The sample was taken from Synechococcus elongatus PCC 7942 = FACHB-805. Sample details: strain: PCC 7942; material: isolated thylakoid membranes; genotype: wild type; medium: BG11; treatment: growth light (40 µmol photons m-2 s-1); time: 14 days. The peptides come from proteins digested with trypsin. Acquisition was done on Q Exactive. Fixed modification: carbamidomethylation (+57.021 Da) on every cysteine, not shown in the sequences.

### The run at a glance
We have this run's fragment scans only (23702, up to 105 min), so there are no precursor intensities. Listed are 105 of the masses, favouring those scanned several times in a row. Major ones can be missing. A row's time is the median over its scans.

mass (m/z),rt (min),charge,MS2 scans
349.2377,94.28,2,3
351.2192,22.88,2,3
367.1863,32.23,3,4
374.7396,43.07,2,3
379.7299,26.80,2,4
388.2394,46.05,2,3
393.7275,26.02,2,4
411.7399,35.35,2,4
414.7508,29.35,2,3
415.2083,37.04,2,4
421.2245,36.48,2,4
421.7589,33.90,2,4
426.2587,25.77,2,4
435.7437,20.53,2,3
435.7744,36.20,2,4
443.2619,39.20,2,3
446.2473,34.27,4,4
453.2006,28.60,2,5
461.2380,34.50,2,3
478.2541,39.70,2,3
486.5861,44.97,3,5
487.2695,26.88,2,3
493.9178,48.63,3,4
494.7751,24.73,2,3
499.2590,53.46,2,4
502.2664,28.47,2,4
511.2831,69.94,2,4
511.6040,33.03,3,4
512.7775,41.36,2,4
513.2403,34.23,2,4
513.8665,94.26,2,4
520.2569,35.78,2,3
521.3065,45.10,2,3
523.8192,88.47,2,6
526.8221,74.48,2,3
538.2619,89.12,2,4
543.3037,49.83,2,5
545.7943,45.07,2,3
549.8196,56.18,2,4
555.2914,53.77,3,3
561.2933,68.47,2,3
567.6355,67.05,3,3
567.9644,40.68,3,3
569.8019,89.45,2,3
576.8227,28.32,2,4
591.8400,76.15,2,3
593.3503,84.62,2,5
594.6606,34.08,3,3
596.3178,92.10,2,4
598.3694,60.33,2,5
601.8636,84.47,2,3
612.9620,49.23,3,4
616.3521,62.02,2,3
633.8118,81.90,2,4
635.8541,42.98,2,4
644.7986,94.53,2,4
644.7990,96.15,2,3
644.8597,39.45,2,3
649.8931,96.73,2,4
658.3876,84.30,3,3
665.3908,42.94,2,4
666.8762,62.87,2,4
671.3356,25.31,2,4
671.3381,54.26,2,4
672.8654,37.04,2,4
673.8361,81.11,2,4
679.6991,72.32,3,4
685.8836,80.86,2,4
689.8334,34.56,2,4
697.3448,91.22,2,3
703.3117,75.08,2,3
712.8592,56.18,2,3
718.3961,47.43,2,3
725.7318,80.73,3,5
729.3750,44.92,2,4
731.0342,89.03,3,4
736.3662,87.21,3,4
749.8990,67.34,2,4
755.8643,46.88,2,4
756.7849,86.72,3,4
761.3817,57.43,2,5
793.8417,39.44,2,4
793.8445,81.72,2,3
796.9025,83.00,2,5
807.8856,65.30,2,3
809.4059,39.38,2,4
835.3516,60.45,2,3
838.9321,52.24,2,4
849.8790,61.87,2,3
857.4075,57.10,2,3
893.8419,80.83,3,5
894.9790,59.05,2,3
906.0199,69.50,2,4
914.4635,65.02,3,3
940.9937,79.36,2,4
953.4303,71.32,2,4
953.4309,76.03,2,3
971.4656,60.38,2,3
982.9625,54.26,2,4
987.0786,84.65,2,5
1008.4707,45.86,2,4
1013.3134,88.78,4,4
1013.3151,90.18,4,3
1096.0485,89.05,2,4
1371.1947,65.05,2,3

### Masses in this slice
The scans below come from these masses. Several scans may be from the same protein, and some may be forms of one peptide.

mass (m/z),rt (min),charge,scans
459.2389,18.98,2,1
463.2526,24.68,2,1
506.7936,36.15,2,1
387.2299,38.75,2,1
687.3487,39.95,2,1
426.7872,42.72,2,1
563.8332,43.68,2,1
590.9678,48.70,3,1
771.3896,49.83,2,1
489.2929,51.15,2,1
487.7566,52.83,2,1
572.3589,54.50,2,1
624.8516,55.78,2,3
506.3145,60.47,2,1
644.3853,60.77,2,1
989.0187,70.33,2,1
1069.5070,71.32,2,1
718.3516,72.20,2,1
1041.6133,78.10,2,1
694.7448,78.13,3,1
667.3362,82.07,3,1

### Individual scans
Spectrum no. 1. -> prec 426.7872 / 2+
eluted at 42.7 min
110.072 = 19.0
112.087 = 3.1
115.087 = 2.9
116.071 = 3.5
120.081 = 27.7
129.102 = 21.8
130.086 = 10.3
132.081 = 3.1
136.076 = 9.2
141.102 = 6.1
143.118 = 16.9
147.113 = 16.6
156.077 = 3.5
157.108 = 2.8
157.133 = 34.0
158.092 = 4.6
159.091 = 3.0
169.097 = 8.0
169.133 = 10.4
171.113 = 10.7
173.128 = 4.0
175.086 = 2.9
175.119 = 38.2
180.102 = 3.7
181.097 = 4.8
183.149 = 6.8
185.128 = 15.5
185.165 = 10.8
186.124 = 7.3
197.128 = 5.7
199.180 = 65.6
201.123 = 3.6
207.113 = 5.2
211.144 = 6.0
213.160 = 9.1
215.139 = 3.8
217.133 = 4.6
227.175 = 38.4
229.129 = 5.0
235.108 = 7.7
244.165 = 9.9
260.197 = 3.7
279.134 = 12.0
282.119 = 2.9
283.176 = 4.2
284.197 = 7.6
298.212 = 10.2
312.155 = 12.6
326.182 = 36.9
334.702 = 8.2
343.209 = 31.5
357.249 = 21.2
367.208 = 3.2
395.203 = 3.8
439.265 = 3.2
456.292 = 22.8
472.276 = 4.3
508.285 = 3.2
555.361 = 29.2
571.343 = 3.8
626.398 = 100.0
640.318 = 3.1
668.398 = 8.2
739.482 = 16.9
Peak annotations: [(175.119, "y1+"), (343.209, "y3+"), (456.292, "y4+"), (555.361, "y5+"), (626.398, "y6+"), (739.482, "y7+"), (227.175, "b2+"), (298.212, "b3+"), (157.108, "y1-H2O+"), (158.092, "y1-NH3+"), (229.129, "y2-NH3+"), (326.182, "y3-NH3+"), (439.265, "y4-NH3+"), (199.180, "a2+"), (141.102, "int(PA-CO)"), (143.118, "int(AV-CO)"), (157.133, "int(LA-CO)"), (169.097, "int(PA)"), (171.113, "int(AV)"), (183.149, "int(IP-CO)"), (185.128, "int(LA)"), (185.165, "int(VI-CO)"), (211.144, "int(IP)"), (213.160, "int(VI)"), (284.197, "int(LAV)"), (112.087, "imm. R-NH3")]
Top hit: ILAVIPAR, firm, 99%

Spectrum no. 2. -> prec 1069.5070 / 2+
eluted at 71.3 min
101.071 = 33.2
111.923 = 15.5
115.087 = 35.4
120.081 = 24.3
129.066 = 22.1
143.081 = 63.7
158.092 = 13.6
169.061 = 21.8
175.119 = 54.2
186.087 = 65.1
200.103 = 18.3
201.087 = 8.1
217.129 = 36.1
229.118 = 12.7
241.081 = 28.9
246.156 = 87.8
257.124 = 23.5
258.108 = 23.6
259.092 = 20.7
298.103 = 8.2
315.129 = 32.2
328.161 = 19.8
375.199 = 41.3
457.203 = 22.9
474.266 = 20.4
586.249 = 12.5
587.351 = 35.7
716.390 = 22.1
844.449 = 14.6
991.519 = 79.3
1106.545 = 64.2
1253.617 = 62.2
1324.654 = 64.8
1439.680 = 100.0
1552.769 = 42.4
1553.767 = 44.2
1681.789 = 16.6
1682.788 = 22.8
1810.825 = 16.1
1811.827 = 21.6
Peak annotations: [(175.119, "y1+"), (246.156, "y2+"), (375.199, "y3+"), (474.266, "y4+"), (587.351, "y5+"), (716.390, "y6+"), (844.449, "y7+"), (991.519, "y8+"), (1106.545, "y9+"), (1253.617, "y10+"), (1324.654, "y11+"), (1439.680, "y12+"), (1552.769, "y13+"), (1681.789, "y14+"), (143.081, "b2+"), (200.103, "b3+"), (328.161, "b4+"), (457.203, "b5+"), (586.249, "b6+"), (158.092, "y1-NH3+"), (115.087, "a2+"), (129.066, "int(AG)"), (186.087, "int(GQ)"), (201.087, "int(EA)"), (229.118, "int(LD)"), (241.081, "int(EE-H2O)"), (257.124, "int(AGQ)"), (258.108, "int(QE)"), (259.092, "int(EE)"), (315.129, "int(GQE)"), (101.071, "imm. Q"), (120.081, "imm. F"), (1553.767, "y13+ iso1"), (1682.788, "y14+ iso1")]
Top hit: AAGQEELDAFDFQELVEAR, firm, 99%

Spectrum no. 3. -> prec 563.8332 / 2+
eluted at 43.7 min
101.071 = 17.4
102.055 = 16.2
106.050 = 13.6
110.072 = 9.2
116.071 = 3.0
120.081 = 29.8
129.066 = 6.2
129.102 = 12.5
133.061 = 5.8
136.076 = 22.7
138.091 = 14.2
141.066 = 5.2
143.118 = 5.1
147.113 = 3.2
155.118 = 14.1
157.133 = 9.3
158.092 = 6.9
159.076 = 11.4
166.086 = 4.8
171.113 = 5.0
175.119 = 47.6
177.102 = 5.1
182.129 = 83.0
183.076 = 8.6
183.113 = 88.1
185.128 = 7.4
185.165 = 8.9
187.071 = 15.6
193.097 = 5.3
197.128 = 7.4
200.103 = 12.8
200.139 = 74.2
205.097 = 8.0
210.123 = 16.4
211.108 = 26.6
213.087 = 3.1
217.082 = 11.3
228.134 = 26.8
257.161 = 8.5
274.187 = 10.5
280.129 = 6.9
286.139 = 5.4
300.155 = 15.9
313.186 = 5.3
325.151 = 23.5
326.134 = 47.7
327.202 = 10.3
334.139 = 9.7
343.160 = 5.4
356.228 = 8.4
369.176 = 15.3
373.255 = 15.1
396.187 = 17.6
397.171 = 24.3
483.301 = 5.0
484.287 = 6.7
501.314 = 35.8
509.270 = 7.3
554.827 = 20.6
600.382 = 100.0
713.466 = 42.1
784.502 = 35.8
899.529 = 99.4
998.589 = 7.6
Peak annotations: [(175.119, "y1+"), (274.187, "y2+"), (373.255, "y3+"), (501.314, "y4+"), (600.382, "y5+"), (713.466, "y6+"), (784.502, "y7+"), (899.529, "y8+"), (998.589, "y9+"), (228.134, "b2+"), (343.160, "b3+"), (158.092, "y1-NH3+"), (257.161, "y2-NH3+"), (356.228, "y3-NH3+"), (483.301, "y4-H2O+"), (484.287, "y4-NH3+"), (210.123, "b2-H2O+"), (211.108, "b2-NH3+"), (325.151, "b3-H2O+"), (326.134, "b3-NH3+"), (396.187, "b4-H2O+"), (397.171, "b4-NH3+"), (509.270, "b5-H2O+"), (101.071, "a1+"), (200.139, "a2+"), (554.827, "parent-H2O++"), (157.133, "int(AI-CO)"), (159.076, "int(DA-CO)"), (185.128, "int(AI)"), (187.071, "int(DA)"), (286.139, "int(VDA)"), (300.155, "int(DAI)"), (327.202, "int(VQV)")]
Top hit: QVDAIVQVVR, firm, 99%

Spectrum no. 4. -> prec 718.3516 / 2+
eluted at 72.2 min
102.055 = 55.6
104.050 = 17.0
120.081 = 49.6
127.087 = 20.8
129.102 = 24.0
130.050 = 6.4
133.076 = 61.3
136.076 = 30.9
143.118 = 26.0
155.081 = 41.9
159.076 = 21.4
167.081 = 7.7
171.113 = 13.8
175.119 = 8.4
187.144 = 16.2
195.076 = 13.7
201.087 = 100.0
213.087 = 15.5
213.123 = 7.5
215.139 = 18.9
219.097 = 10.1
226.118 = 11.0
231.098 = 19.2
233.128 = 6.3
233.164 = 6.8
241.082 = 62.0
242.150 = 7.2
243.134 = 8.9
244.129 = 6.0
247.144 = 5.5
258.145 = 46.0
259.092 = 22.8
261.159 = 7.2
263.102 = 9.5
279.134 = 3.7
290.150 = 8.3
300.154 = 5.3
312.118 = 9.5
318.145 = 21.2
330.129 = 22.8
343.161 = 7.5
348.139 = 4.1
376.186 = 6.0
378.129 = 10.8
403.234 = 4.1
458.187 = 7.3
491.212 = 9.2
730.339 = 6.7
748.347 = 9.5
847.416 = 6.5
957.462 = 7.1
Peak annotations: none made
Top hit: unidentified

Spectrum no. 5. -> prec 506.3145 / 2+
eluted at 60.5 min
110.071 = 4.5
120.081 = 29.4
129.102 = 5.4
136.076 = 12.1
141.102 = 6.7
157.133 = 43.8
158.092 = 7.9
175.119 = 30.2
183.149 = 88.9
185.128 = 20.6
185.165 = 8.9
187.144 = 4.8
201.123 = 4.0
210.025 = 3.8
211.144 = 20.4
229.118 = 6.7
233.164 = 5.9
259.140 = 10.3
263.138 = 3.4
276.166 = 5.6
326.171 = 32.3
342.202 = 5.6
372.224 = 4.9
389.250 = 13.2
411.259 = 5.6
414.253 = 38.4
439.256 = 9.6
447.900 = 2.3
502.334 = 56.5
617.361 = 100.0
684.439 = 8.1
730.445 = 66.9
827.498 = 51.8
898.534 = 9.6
Peak annotations: [(175.119, "y1+"), (276.166, "y2+"), (389.250, "y3+"), (502.334, "y4+"), (617.361, "y5+"), (730.445, "y6+"), (827.498, "y7+"), (414.253, "y7++"), (898.534, "y8+"), (185.128, "b2+"), (158.092, "y1-NH3+"), (259.140, "y2-NH3+"), (372.224, "y3-NH3+"), (157.133, "a2+"), (183.149, "int(PL-CO)"), (201.123, "int(LD-CO)"), (211.144, "int(PL)"), (229.118, "int(LD)"), (326.171, "int(PLD)"), (342.202, "int(LDL)"), (439.256, "int(PLDL)")]
Top hit: IAPLDLLTR, firm, 99%

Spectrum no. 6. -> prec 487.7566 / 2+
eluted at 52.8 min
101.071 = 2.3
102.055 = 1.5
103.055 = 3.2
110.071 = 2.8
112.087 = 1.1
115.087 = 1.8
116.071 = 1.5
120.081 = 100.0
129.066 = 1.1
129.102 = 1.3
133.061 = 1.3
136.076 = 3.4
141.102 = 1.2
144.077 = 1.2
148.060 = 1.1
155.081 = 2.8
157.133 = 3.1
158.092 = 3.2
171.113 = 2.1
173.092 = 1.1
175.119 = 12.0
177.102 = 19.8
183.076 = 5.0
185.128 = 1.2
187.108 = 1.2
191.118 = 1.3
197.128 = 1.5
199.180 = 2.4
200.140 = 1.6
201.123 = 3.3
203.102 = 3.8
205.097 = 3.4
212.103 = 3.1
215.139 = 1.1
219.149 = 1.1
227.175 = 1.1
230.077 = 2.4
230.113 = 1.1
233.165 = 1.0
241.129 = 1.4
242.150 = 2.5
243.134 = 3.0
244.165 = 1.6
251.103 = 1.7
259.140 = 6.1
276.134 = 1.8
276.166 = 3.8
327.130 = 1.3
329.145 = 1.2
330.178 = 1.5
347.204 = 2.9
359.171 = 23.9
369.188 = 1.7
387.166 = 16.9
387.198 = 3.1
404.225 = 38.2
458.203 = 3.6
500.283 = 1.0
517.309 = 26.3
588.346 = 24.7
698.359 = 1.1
Peak annotations: [(175.119, "y1+"), (276.166, "y2+"), (347.204, "y3+"), (404.225, "y4+"), (517.309, "y5+"), (588.346, "y6+"), (183.076, "b2+"), (387.166, "b4+"), (458.203, "b5+"), (158.092, "y1-NH3+"), (259.140, "y2-NH3+"), (330.178, "y3-NH3+"), (387.198, "y4-NH3+"), (500.283, "y5-NH3+"), (155.081, "a2+"), (212.103, "a3+"), (359.171, "a4+"), (129.066, "int(AG)"), (157.133, "int(AL-CO)"), (171.113, "int(LG)"), (173.092, "int(AT)"), (177.102, "int(GF-CO)"), (185.128, "int(AL)"), (205.097, "int(GF)"), (230.113, "int(GAT)"), (242.150, "int(ALG)"), (276.134, "int(AGF)"), (101.071, "imm. Q"), (112.087, "imm. R-NH3"), (120.081, "imm. F")]
Top hit: [Gln->pyro-Glu]-QAGFALGATR, firm, 99%

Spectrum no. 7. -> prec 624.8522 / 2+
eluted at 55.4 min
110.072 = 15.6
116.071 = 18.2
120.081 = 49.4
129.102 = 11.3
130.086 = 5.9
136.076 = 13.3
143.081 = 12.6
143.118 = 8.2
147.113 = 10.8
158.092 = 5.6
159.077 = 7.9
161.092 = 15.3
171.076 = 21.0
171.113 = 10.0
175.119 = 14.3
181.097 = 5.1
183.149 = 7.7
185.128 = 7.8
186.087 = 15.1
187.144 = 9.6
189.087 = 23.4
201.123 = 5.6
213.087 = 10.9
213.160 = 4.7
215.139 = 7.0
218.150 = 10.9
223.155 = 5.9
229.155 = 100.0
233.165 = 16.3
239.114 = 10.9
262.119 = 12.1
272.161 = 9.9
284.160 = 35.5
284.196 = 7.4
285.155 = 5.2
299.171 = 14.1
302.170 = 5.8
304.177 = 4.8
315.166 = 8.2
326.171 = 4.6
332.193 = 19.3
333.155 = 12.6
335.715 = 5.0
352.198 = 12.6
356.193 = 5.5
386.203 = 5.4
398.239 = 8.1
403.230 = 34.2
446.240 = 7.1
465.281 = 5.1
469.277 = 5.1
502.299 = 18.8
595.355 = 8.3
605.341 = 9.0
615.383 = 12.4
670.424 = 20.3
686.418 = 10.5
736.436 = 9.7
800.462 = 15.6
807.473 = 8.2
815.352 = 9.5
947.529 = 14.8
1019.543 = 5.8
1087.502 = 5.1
Peak annotations: [(147.113, "y1+"), (218.150, "y2+"), (332.193, "y3+"), (403.230, "y4+"), (502.299, "y5+"), (615.383, "y6+"), (686.418, "y7+"), (800.462, "y8+"), (947.529, "y9+"), (189.087, "b2+"), (302.170, "b3+"), (129.102, "y1-H2O+"), (130.086, "y1-NH3+"), (201.123, "y2-NH3+"), (315.166, "y3-NH3+"), (386.203, "y4-NH3+"), (171.076, "b2-H2O+"), (284.160, "b3-H2O+"), (161.092, "a2+"), (284.196, "int(ALV)"), (285.155, "int(VAN)"), (299.171, "int(NAL)"), (333.155, "int(FNA)"), (356.193, "int(VANA)"), (398.239, "int(NALV)"), (446.240, "int(LFNA)"), (120.081, "imm. F")]
Top hit: STLFNALVANAK, firm, 99%

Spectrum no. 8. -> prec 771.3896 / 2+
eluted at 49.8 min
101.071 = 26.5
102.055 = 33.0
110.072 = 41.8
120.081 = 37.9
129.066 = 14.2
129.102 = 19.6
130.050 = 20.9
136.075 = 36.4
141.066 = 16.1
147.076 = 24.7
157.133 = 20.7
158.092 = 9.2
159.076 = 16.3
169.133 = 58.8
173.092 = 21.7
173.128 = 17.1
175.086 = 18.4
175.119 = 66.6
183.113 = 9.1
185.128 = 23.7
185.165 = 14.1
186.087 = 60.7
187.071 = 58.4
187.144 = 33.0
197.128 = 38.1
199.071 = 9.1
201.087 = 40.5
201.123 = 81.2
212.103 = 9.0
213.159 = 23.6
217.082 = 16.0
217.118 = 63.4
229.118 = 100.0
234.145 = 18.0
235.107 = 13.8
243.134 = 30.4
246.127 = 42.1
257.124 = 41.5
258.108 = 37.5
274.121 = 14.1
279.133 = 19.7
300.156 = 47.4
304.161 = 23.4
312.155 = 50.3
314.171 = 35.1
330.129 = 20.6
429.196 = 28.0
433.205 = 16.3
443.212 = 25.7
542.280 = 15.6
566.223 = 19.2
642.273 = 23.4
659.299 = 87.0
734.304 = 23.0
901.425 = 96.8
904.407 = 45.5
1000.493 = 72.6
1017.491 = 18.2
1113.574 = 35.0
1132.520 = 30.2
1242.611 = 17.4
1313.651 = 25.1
Peak annotations: [(175.119, "y1+"), (304.161, "y2+"), (433.205, "y3+"), (659.299, "y5+"), (901.425, "y7+"), (1000.493, "y8+"), (1113.574, "y9+"), (1242.611, "y10+"), (1313.651, "y11+"), (229.118, "b2+"), (300.156, "b3+"), (429.196, "b4+"), (542.280, "b5+"), (158.092, "y1-NH3+"), (642.273, "y5-NH3+"), (201.123, "a2+"), (314.171, "int(AEL)"), (330.129, "int(EAE)"), (443.212, "int(EAEL)"), (102.055, "imm. E")]
Top hit: VEAELVELPEEER, firm, 99%

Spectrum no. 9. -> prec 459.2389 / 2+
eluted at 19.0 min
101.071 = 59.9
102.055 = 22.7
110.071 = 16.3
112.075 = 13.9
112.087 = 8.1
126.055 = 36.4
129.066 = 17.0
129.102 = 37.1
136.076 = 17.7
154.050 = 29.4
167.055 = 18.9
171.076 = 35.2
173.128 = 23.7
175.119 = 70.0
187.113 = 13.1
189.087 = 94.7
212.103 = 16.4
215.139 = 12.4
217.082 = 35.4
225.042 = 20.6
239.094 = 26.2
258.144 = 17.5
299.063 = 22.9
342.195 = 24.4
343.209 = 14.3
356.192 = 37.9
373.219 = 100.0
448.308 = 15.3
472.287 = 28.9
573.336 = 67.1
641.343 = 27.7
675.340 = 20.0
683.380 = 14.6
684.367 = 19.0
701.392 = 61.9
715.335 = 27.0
Peak annotations: [(175.119, "y1+"), (373.219, "y3+"), (472.287, "y4+"), (573.336, "y5+"), (701.392, "y6+"), (217.082, "b2+"), (356.192, "y3-NH3+"), (683.380, "y6-H2O+"), (684.367, "y6-NH3+"), (342.195, "y6-H2O++"), (189.087, "a2+"), (101.071, "imm. Q"), (102.055, "imm. E"), (112.087, "imm. R-NH3")]
Top hit: SEQTVPTR, firm, 99%

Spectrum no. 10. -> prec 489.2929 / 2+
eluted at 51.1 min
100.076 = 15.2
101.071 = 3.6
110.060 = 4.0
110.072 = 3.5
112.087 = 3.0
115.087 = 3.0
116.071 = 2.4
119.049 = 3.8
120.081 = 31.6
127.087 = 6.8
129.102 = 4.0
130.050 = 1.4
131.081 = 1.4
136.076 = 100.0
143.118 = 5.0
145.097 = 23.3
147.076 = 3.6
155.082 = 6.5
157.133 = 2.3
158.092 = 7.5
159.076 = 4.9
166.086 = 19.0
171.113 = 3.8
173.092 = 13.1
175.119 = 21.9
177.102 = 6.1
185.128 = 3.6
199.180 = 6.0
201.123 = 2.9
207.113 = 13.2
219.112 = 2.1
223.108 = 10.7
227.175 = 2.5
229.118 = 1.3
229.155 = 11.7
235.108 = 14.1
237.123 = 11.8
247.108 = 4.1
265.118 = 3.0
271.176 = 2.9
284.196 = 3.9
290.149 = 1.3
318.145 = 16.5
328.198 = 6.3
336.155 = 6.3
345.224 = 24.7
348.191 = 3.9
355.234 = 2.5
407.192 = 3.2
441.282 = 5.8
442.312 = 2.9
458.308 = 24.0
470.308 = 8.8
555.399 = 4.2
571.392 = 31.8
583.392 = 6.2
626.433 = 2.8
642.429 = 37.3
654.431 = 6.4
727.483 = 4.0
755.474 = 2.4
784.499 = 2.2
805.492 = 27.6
Peak annotations: [(175.119, "y1+"), (345.224, "y3+"), (458.308, "y4+"), (571.392, "y5+"), (642.429, "y6+"), (805.492, "y7+"), (173.092, "b2+"), (336.155, "b3+"), (407.192, "b4+"), (158.092, "y1-NH3+"), (271.176, "y2-NH3+"), (328.198, "y3-NH3+"), (441.282, "y4-NH3+"), (155.082, "b2-H2O+"), (318.145, "b3-H2O+"), (145.097, "a2+"), (143.118, "int(LG-CO)"), (157.133, "int(AL-CO)"), (171.113, "int(LG)"), (185.128, "int(AL)"), (199.180, "int(LL-CO)"), (207.113, "int(YA-CO)"), (227.175, "int(LL)"), (235.108, "int(YA)"), (237.123, "int(TY-CO)"), (247.108, "int(TY-H2O)"), (265.118, "int(TY)"), (284.196, "int(LLG)"), (348.191, "int(YAL)"), (355.234, "int(ALLG)"), (112.087, "imm. R-NH3"), (136.076, "imm. Y")]
Top hit: ATYALLGLR, firm, 99%

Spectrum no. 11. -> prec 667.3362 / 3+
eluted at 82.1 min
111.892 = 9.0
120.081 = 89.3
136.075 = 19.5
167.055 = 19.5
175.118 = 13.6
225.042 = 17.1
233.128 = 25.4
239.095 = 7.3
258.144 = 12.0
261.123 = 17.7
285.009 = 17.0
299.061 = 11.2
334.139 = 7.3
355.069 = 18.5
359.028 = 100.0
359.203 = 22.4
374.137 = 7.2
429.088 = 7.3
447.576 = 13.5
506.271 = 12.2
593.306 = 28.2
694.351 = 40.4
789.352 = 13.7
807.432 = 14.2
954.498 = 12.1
Peak annotations: [(175.118, "y1+"), (359.203, "y3+"), (506.271, "y4+"), (593.306, "y5+"), (694.351, "y6+"), (807.432, "y7+"), (954.498, "y8+"), (258.144, "b3+"), (233.128, "int(PY-CO)"), (261.123, "int(PY)"), (789.352, "int(PYLNWD)"), (120.081, "imm. F"), (136.075, "imm. Y")]
Top hit: SGIPYLNWDFLTSFPSR, firm, 99%

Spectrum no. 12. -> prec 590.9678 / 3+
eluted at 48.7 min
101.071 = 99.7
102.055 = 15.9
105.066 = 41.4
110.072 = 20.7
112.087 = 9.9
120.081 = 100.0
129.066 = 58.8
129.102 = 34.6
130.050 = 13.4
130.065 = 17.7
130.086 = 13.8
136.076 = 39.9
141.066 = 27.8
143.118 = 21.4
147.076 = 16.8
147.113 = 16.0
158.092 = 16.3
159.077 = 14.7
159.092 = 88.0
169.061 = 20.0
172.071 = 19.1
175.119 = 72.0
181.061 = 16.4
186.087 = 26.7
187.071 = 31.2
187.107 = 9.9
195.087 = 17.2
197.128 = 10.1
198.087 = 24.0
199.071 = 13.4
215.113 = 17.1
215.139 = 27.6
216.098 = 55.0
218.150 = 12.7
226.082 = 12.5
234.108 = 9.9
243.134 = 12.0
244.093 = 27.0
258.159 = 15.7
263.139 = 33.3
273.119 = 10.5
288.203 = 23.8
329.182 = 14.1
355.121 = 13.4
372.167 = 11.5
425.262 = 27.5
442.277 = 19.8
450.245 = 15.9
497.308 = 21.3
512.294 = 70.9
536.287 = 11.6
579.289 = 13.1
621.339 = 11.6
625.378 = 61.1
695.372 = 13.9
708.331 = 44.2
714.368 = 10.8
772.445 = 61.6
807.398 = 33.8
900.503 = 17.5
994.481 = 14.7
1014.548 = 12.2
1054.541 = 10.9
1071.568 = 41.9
Peak annotations: [(175.119, "y1+"), (288.203, "y2+"), (425.262, "y3+"), (512.294, "y4+"), (625.378, "y5+"), (772.445, "y6+"), (900.503, "y7+"), (1014.548, "y8+"), (1071.568, "y9+"), (536.287, "y9++"), (621.339, "y11++"), (714.368, "y13++"), (129.066, "b2+"), (216.098, "b3+"), (158.092, "y1-NH3+"), (1054.541, "y9-NH3+"), (198.087, "b3-H2O+"), (101.071, "a2+"), (141.066, "int(AS-H2O)"), (159.077, "int(AS)"), (169.061, "int(GE-H2O)"), (172.071, "int(GN)"), (186.087, "int(QG)"), (187.071, "int(GE)"), (226.082, "int(GEG-H2O)"), (244.093, "int(GEG)"), (273.119, "int(SQG)"), (102.055, "imm. E"), (110.072, "imm. H"), (112.087, "imm. R-NH3"), (120.081, "imm. F")]
Top hit: GASQGEGLGNQFLSHIR, firm, 99%

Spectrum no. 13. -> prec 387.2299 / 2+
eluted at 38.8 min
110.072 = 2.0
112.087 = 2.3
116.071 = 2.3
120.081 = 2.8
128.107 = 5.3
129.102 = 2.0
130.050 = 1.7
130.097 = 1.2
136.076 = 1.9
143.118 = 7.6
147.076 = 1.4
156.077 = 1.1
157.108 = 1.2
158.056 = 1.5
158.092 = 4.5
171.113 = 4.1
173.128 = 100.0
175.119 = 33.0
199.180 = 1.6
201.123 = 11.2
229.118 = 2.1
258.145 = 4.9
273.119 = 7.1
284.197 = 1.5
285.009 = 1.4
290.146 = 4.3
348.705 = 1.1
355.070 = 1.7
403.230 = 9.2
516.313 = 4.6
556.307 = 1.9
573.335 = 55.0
Peak annotations: [(175.119, "y1+"), (403.230, "y3+"), (516.313, "y4+"), (573.335, "y5+"), (201.123, "b2+"), (258.145, "b3+"), (157.108, "y1-H2O+"), (158.092, "y1-NH3+"), (556.307, "y5-NH3+"), (173.128, "a2+"), (143.118, "int(IG-CO)"), (171.113, "int(IG)"), (229.118, "int(EV)"), (284.197, "int(IGL)"), (112.087, "imm. R-NH3")]
Top hit: SIGLEVR, good, 95%

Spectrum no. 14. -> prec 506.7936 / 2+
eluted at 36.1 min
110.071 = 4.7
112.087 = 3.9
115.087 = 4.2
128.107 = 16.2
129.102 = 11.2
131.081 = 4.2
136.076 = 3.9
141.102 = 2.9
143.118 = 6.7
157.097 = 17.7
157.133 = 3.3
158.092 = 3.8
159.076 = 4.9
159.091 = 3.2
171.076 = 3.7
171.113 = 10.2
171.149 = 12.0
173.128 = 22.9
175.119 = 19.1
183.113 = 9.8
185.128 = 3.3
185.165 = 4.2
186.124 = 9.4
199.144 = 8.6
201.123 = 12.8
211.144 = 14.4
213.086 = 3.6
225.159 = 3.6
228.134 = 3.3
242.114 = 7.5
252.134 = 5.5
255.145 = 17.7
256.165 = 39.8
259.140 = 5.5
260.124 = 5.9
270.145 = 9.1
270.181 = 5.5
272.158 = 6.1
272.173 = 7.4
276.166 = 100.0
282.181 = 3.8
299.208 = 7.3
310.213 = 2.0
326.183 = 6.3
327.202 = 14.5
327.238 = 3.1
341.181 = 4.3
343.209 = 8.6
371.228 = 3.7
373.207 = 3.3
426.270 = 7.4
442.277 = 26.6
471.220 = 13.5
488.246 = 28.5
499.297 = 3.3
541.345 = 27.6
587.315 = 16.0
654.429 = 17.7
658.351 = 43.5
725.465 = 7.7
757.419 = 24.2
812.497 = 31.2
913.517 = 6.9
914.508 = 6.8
Peak annotations: [(175.119, "y1+"), (276.166, "y2+"), (488.246, "y4+"), (587.315, "y5+"), (658.351, "y6+"), (757.419, "y7+"), (913.517, "y9+"), (157.097, "b2+"), (256.165, "b3+"), (426.270, "b5+"), (158.092, "y1-NH3+"), (259.140, "y2-NH3+"), (471.220, "y4-NH3+"), (129.102, "a2+"), (143.118, "int(VA-CO)"), (171.113, "int(VA)"), (171.149, "int(VV-CO)"), (199.144, "int(VV)"), (213.086, "int(PD)"), (270.181, "int(VVA)"), (327.202, "int(GVVA)"), (112.087, "imm. R-NH3")]
Top hit: VGVVAVPDTR, firm, 99%

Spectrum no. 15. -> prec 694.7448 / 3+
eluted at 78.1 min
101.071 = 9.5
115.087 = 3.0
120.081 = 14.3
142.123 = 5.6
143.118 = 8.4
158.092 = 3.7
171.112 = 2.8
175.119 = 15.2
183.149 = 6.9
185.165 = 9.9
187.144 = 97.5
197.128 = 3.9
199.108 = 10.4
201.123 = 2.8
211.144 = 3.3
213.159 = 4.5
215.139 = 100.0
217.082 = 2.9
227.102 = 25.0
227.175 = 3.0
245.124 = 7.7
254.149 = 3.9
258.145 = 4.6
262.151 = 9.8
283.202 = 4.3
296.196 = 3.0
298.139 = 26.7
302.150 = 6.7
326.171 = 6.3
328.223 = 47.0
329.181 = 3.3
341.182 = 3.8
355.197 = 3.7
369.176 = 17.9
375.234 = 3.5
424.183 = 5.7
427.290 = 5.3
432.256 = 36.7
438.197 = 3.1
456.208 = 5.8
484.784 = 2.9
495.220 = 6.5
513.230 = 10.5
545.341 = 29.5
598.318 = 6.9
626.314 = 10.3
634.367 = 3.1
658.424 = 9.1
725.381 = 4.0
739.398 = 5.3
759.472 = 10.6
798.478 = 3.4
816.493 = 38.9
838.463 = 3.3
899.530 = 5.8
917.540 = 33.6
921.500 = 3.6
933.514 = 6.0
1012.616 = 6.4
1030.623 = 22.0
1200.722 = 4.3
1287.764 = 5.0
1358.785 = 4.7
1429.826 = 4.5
Peak annotations: [(175.119, "y1+"), (262.151, "y2+"), (375.234, "y3+"), (432.256, "y4+"), (545.341, "y5+"), (658.424, "y6+"), (759.472, "y7+"), (816.493, "y8+"), (917.540, "y9+"), (1030.623, "y10+"), (1200.722, "y12+"), (1287.764, "y13+"), (1429.826, "y15+"), (215.139, "b2+"), (328.223, "b3+"), (427.290, "b4+"), (158.092, "y1-NH3+"), (245.124, "y2-NH3+"), (798.478, "y8-H2O+"), (899.530, "y9-H2O+"), (1012.616, "y10-H2O+"), (197.128, "b2-H2O+"), (921.500, "b10-H2O+"), (187.144, "a2+"), (143.118, "int(GI-CO)"), (171.112, "int(GI)"), (185.165, "int(IV-CO)"), (199.108, "int(PE-CO)"), (201.123, "int(IS)"), (213.159, "int(IV)"), (227.102, "int(PE)"), (227.175, "int(II)"), (258.145, "int(SGI)"), (298.139, "int(PEA)"), (326.171, "int(VPE)"), (329.181, "int(ASGI)"), (369.176, "int(PEAA)"), (456.208, "int(PEAAS)"), (513.230, "int(PEAASG)")]
Top hit: TIIVPEAASGILTGTILGISR, firm, 99%

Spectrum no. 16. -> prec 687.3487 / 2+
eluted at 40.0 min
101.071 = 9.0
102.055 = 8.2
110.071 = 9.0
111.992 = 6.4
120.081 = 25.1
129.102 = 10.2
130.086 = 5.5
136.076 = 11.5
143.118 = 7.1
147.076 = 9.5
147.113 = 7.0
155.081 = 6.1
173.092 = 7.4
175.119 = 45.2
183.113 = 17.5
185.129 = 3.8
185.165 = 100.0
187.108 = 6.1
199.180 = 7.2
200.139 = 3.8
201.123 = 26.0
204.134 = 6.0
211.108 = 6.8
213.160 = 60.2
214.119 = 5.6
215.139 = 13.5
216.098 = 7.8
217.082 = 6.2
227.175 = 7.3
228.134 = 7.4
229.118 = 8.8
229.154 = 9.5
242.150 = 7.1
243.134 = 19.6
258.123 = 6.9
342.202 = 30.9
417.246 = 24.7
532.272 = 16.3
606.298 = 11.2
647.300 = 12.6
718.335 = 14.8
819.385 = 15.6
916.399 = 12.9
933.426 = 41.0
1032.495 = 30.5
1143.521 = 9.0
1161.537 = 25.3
Peak annotations: [(175.119, "y1+"), (417.246, "y3+"), (532.272, "y4+"), (647.300, "y5+"), (718.335, "y6+"), (819.385, "y7+"), (933.426, "y8+"), (1032.495, "y9+"), (1161.537, "y10+"), (213.160, "b2+"), (342.202, "b3+"), (916.399, "y8-NH3+"), (1143.521, "y10-H2O+"), (185.165, "a2+"), (155.081, "int(TA-H2O)"), (173.092, "int(TA)"), (201.123, "int(EV-CO)"), (211.108, "int(EV-H2O)"), (214.119, "int(VN)"), (215.139, "int(IE-CO)"), (216.098, "int(NT)"), (229.118, "int(EV)"), (243.134, "int(IE)"), (102.055, "imm. E")]
Top hit: VIEVNTADDLER, firm, 99%

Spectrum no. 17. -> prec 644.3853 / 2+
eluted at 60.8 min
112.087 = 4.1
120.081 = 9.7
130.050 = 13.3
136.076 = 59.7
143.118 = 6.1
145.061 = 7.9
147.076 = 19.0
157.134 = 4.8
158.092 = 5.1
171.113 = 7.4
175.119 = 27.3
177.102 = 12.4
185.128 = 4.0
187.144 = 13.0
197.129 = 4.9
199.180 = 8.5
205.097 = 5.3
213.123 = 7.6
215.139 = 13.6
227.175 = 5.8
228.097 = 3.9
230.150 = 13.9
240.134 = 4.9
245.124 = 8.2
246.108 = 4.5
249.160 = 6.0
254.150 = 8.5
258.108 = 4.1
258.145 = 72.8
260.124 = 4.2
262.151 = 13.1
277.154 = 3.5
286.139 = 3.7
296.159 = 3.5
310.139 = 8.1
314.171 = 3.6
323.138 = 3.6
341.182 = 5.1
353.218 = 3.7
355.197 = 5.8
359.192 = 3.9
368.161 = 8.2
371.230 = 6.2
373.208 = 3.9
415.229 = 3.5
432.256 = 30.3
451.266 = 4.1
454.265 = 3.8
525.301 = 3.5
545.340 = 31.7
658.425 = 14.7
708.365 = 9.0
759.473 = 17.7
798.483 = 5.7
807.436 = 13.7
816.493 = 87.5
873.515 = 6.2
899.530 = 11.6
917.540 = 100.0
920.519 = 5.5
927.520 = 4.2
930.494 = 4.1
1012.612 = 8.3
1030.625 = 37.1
Relative to scan 15, this peptide measures about 794.46 Da lighter. The peaks in common include scan 15's y2+, y4+, y5+, y6+, y7+, y8+, y9+ and y10+.
Peak annotations: [(175.119, "y1+"), (262.151, "y2+"), (432.256, "y4+"), (545.340, "y5+"), (658.425, "y6+"), (759.473, "y7+"), (816.493, "y8+"), (917.540, "y9+"), (1030.625, "y10+"), (145.061, "b2+"), (258.145, "b3+"), (371.230, "b4+"), (158.092, "y1-NH3+"), (245.124, "y2-NH3+"), (415.229, "y4-NH3+"), (798.483, "y8-H2O+"), (899.530, "y9-H2O+"), (1012.612, "y10-H2O+"), (240.134, "b3-H2O+"), (353.218, "b4-H2O+"), (454.265, "b5-H2O+"), (230.150, "a3+"), (143.118, "int(GI-CO)"), (171.113, "int(GI)"), (187.144, "int(LT-CO)"), (197.129, "int(LT-H2O)"), (199.180, "int(IL-CO)"), (215.139, "int(LT)"), (227.175, "int(IL)"), (260.124, "int(TGT)"), (373.208, "int(LTGT)"), (112.087, "imm. R-NH3")]
Top hit: SGILTGTILGISR, firm, 99%

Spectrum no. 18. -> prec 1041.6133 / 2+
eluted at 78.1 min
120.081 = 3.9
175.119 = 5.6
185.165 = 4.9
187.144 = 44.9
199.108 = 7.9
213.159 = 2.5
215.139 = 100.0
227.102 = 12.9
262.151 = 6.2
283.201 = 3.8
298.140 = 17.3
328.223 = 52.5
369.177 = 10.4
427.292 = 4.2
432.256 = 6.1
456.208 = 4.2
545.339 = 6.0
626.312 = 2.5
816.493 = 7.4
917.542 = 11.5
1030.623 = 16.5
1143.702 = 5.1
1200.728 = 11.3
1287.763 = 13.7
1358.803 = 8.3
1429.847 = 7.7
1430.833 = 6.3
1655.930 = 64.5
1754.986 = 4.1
Same neutral mass as scan 15, at another charge and at about the same time. The peaks in common include scan 15's y4+, y5+, y8+, y9+, y10+, y12+, y13+ and y15+.
Peak annotations: [(175.119, "y1+"), (262.151, "y2+"), (432.256, "y4+"), (545.339, "y5+"), (816.493, "y8+"), (917.542, "y9+"), (1030.623, "y10+"), (1143.702, "y11+"), (1200.728, "y12+"), (1287.763, "y13+"), (1358.803, "y14+"), (1429.847, "y15+"), (1655.930, "y17+"), (1754.986, "y18+"), (215.139, "b2+"), (328.223, "b3+"), (427.292, "b4+"), (187.144, "a2+"), (185.165, "int(IV-CO)"), (199.108, "int(PE-CO)"), (213.159, "int(IV)"), (227.102, "int(PE)"), (298.140, "int(PEA)"), (369.177, "int(PEAA)"), (456.208, "int(PEAAS)")]
Top hit: TIIVPEAASGILTGTILGISR, firm, 99%

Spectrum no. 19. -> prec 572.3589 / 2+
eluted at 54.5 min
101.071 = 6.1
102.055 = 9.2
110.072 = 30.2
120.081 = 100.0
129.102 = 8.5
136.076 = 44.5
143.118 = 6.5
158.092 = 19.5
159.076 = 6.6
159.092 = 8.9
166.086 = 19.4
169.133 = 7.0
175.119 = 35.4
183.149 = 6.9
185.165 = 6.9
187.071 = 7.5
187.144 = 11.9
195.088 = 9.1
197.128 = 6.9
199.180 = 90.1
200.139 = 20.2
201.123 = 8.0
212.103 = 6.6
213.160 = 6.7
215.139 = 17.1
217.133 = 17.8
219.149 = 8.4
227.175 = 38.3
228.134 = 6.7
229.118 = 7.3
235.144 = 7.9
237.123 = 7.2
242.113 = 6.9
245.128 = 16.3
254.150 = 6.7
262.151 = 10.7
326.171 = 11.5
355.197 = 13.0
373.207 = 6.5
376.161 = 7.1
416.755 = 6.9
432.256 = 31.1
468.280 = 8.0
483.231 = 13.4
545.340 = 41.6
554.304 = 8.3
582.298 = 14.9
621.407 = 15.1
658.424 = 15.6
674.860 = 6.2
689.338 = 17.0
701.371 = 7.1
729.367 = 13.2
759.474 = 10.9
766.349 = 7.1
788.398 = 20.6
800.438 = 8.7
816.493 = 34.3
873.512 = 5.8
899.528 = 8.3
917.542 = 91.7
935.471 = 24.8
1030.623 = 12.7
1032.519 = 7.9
Compared with scan 17, this peptide measures about 144.05 Da lighter. Recurring here: that scan's y2+, y4+, y5+, y6+, y7+, y8+, y9+ and y10+. Moved by the same mass: scan 17's b4+ to 227.175 (b2+ here).
Peak annotations: [(175.119, "y1+"), (262.151, "y2+"), (432.256, "y4+"), (545.340, "y5+"), (658.424, "y6+"), (759.474, "y7+"), (816.493, "y8+"), (917.542, "y9+"), (1030.623, "y10+"), (227.175, "b2+"), (158.092, "y1-NH3+"), (899.528, "y9-H2O+"), (468.280, "b5-H2O+"), (199.180, "a2+"), (159.076, "int(TG)"), (187.144, "int(LT-CO)"), (197.128, "int(LT-H2O)"), (201.123, "int(IS)"), (215.139, "int(LT)"), (373.207, "int(LTGT)")]
Top hit: ILTGTILGISR, firm, 99%

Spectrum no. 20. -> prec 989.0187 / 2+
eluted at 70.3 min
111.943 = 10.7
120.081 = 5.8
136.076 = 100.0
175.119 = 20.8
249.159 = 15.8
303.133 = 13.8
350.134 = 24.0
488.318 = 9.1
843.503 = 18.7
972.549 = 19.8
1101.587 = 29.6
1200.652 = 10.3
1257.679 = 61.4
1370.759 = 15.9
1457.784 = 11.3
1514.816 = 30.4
Peak annotations: [(175.119, "y1+"), (488.318, "y4+"), (843.503, "y8+"), (972.549, "y9+"), (1101.587, "y10+"), (1200.652, "y11+"), (1257.679, "y12+"), (1370.759, "y13+"), (1457.784, "y14+"), (1514.816, "y15+"), (350.134, "b3+"), (136.076, "imm. Y")]
Top hit: ADYLGSLGVEEGGLQSLIR, firm, 99%

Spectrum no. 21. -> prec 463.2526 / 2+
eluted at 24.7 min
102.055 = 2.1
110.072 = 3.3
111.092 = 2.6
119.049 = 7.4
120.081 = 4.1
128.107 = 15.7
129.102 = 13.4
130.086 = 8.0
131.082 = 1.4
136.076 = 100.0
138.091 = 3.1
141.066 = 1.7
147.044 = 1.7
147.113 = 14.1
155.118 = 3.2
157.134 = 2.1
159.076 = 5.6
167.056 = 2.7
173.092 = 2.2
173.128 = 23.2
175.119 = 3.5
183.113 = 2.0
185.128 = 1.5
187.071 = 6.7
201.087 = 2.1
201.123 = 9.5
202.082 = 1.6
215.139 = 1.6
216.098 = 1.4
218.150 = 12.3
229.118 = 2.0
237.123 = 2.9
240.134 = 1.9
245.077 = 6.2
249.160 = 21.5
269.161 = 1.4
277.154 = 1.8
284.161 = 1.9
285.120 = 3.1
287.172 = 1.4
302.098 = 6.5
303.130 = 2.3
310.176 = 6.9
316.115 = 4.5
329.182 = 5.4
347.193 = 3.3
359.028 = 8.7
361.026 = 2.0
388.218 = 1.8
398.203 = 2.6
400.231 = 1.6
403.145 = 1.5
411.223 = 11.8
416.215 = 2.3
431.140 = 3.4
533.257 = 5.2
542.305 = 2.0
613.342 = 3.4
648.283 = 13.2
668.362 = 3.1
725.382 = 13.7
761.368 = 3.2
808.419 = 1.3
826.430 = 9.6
Peak annotations: [(147.113, "y1+"), (310.176, "y2+"), (411.223, "y3+"), (668.362, "y6+"), (725.382, "y7+"), (826.430, "y8+"), (201.123, "b2+"), (129.102, "y1-H2O+"), (130.086, "y1-NH3+"), (808.419, "y8-H2O+"), (183.113, "b2-H2O+"), (240.134, "b3-H2O+"), (173.128, "a2+"), (131.082, "int(TG-CO)"), (141.066, "int(TG-H2O)"), (159.076, "int(TG)"), (202.082, "int(GGS)"), (215.139, "int(IT)"), (216.098, "int(TGG)"), (303.130, "int(TGGS)"), (136.076, "imm. Y")]
Top hit: VTGGSITYK, firm, 99%

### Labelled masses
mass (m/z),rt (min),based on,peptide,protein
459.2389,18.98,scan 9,SEQTVPTR,ychF
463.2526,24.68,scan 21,VTGGSITYK,Iron-regulated ABC transporter ATPase subunit SufC (Q31MF3)
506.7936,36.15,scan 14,VGVVAVPDTR,ychF
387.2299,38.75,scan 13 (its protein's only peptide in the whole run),SIGLEVR,Putative restriction endonuclease domain-containing protein (Q31KF7) (rests on one peptide)
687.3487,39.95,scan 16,VIEVNTADDLER,kdsB
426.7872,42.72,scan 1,ILAVIPAR,kdsB
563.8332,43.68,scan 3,QVDAIVQVVR,ychF
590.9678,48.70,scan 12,GASQGEGLGNQFLSHIR,ychF
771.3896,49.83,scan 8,VEAELVELPEEER,ychF
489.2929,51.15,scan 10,ATYALLGLR,ychF
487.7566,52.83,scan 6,[Gln->pyro-Glu]-QAGFALGATR,Phosphate transport system permease protein PstA (Q31KE7)
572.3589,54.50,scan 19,ILTGTILGISR,Phosphate transport system permease protein PstA (Q31KE7)
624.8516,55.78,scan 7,STLFNALVANAK,ychF
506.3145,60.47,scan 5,IAPLDLLTR,ychF
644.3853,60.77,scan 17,SGILTGTILGISR,Phosphate transport system permease protein PstA (Q31KE7)
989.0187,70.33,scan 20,ADYLGSLGVEEGGLQSLIR,ychF
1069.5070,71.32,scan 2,AAGQEELDAFDFQELVEAR,Iron-regulated ABC transporter ATPase subunit SufC (Q31MF3)
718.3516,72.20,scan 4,no label,-
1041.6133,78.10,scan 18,TIIVPEAASGILTGTILGISR,Phosphate transport system permease protein PstA (Q31KE7)
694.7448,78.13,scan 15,TIIVPEAASGILTGTILGISR,Phosphate transport system permease protein PstA (Q31KE7)
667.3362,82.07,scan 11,SGIPYLNWDFLTSFPSR,Phosphate transport system permease protein PstA (Q31KE7)

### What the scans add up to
- Scans 1 and 16: 2 peptides of 3-deoxy-manno-octulosonate cytidylyltransferase (kdsB, Q31KU9). These scans cover residues 4-11 and 225-236 of its 244 residues.
- Scans 2 and 21: 2 peptides of Iron-regulated ABC transporter ATPase subunit SufC (Synpcc7942_1736, Q31MF3). These scans cover residues 63-71 and 117-135 of its 261 residues.
- Scans 3, 5, 7, 8, 9, 10, 12, 14 and 20: 9 peptides of Ribosome-binding ATPase YchF (ychF, Q31QT3). These scans cover residues 15-26, 41-50, 60-67, 79-105, 190-198 and 240-280 of its 363 residues.
- Scans 6, 11, 15, 17, 18 and 19: 5 peptides of Phosphate transport system permease protein PstA (Synpcc7942_2442, Q31KE7). These scans cover residues 56-72, 189-198 and 204-224 of its 303 residues.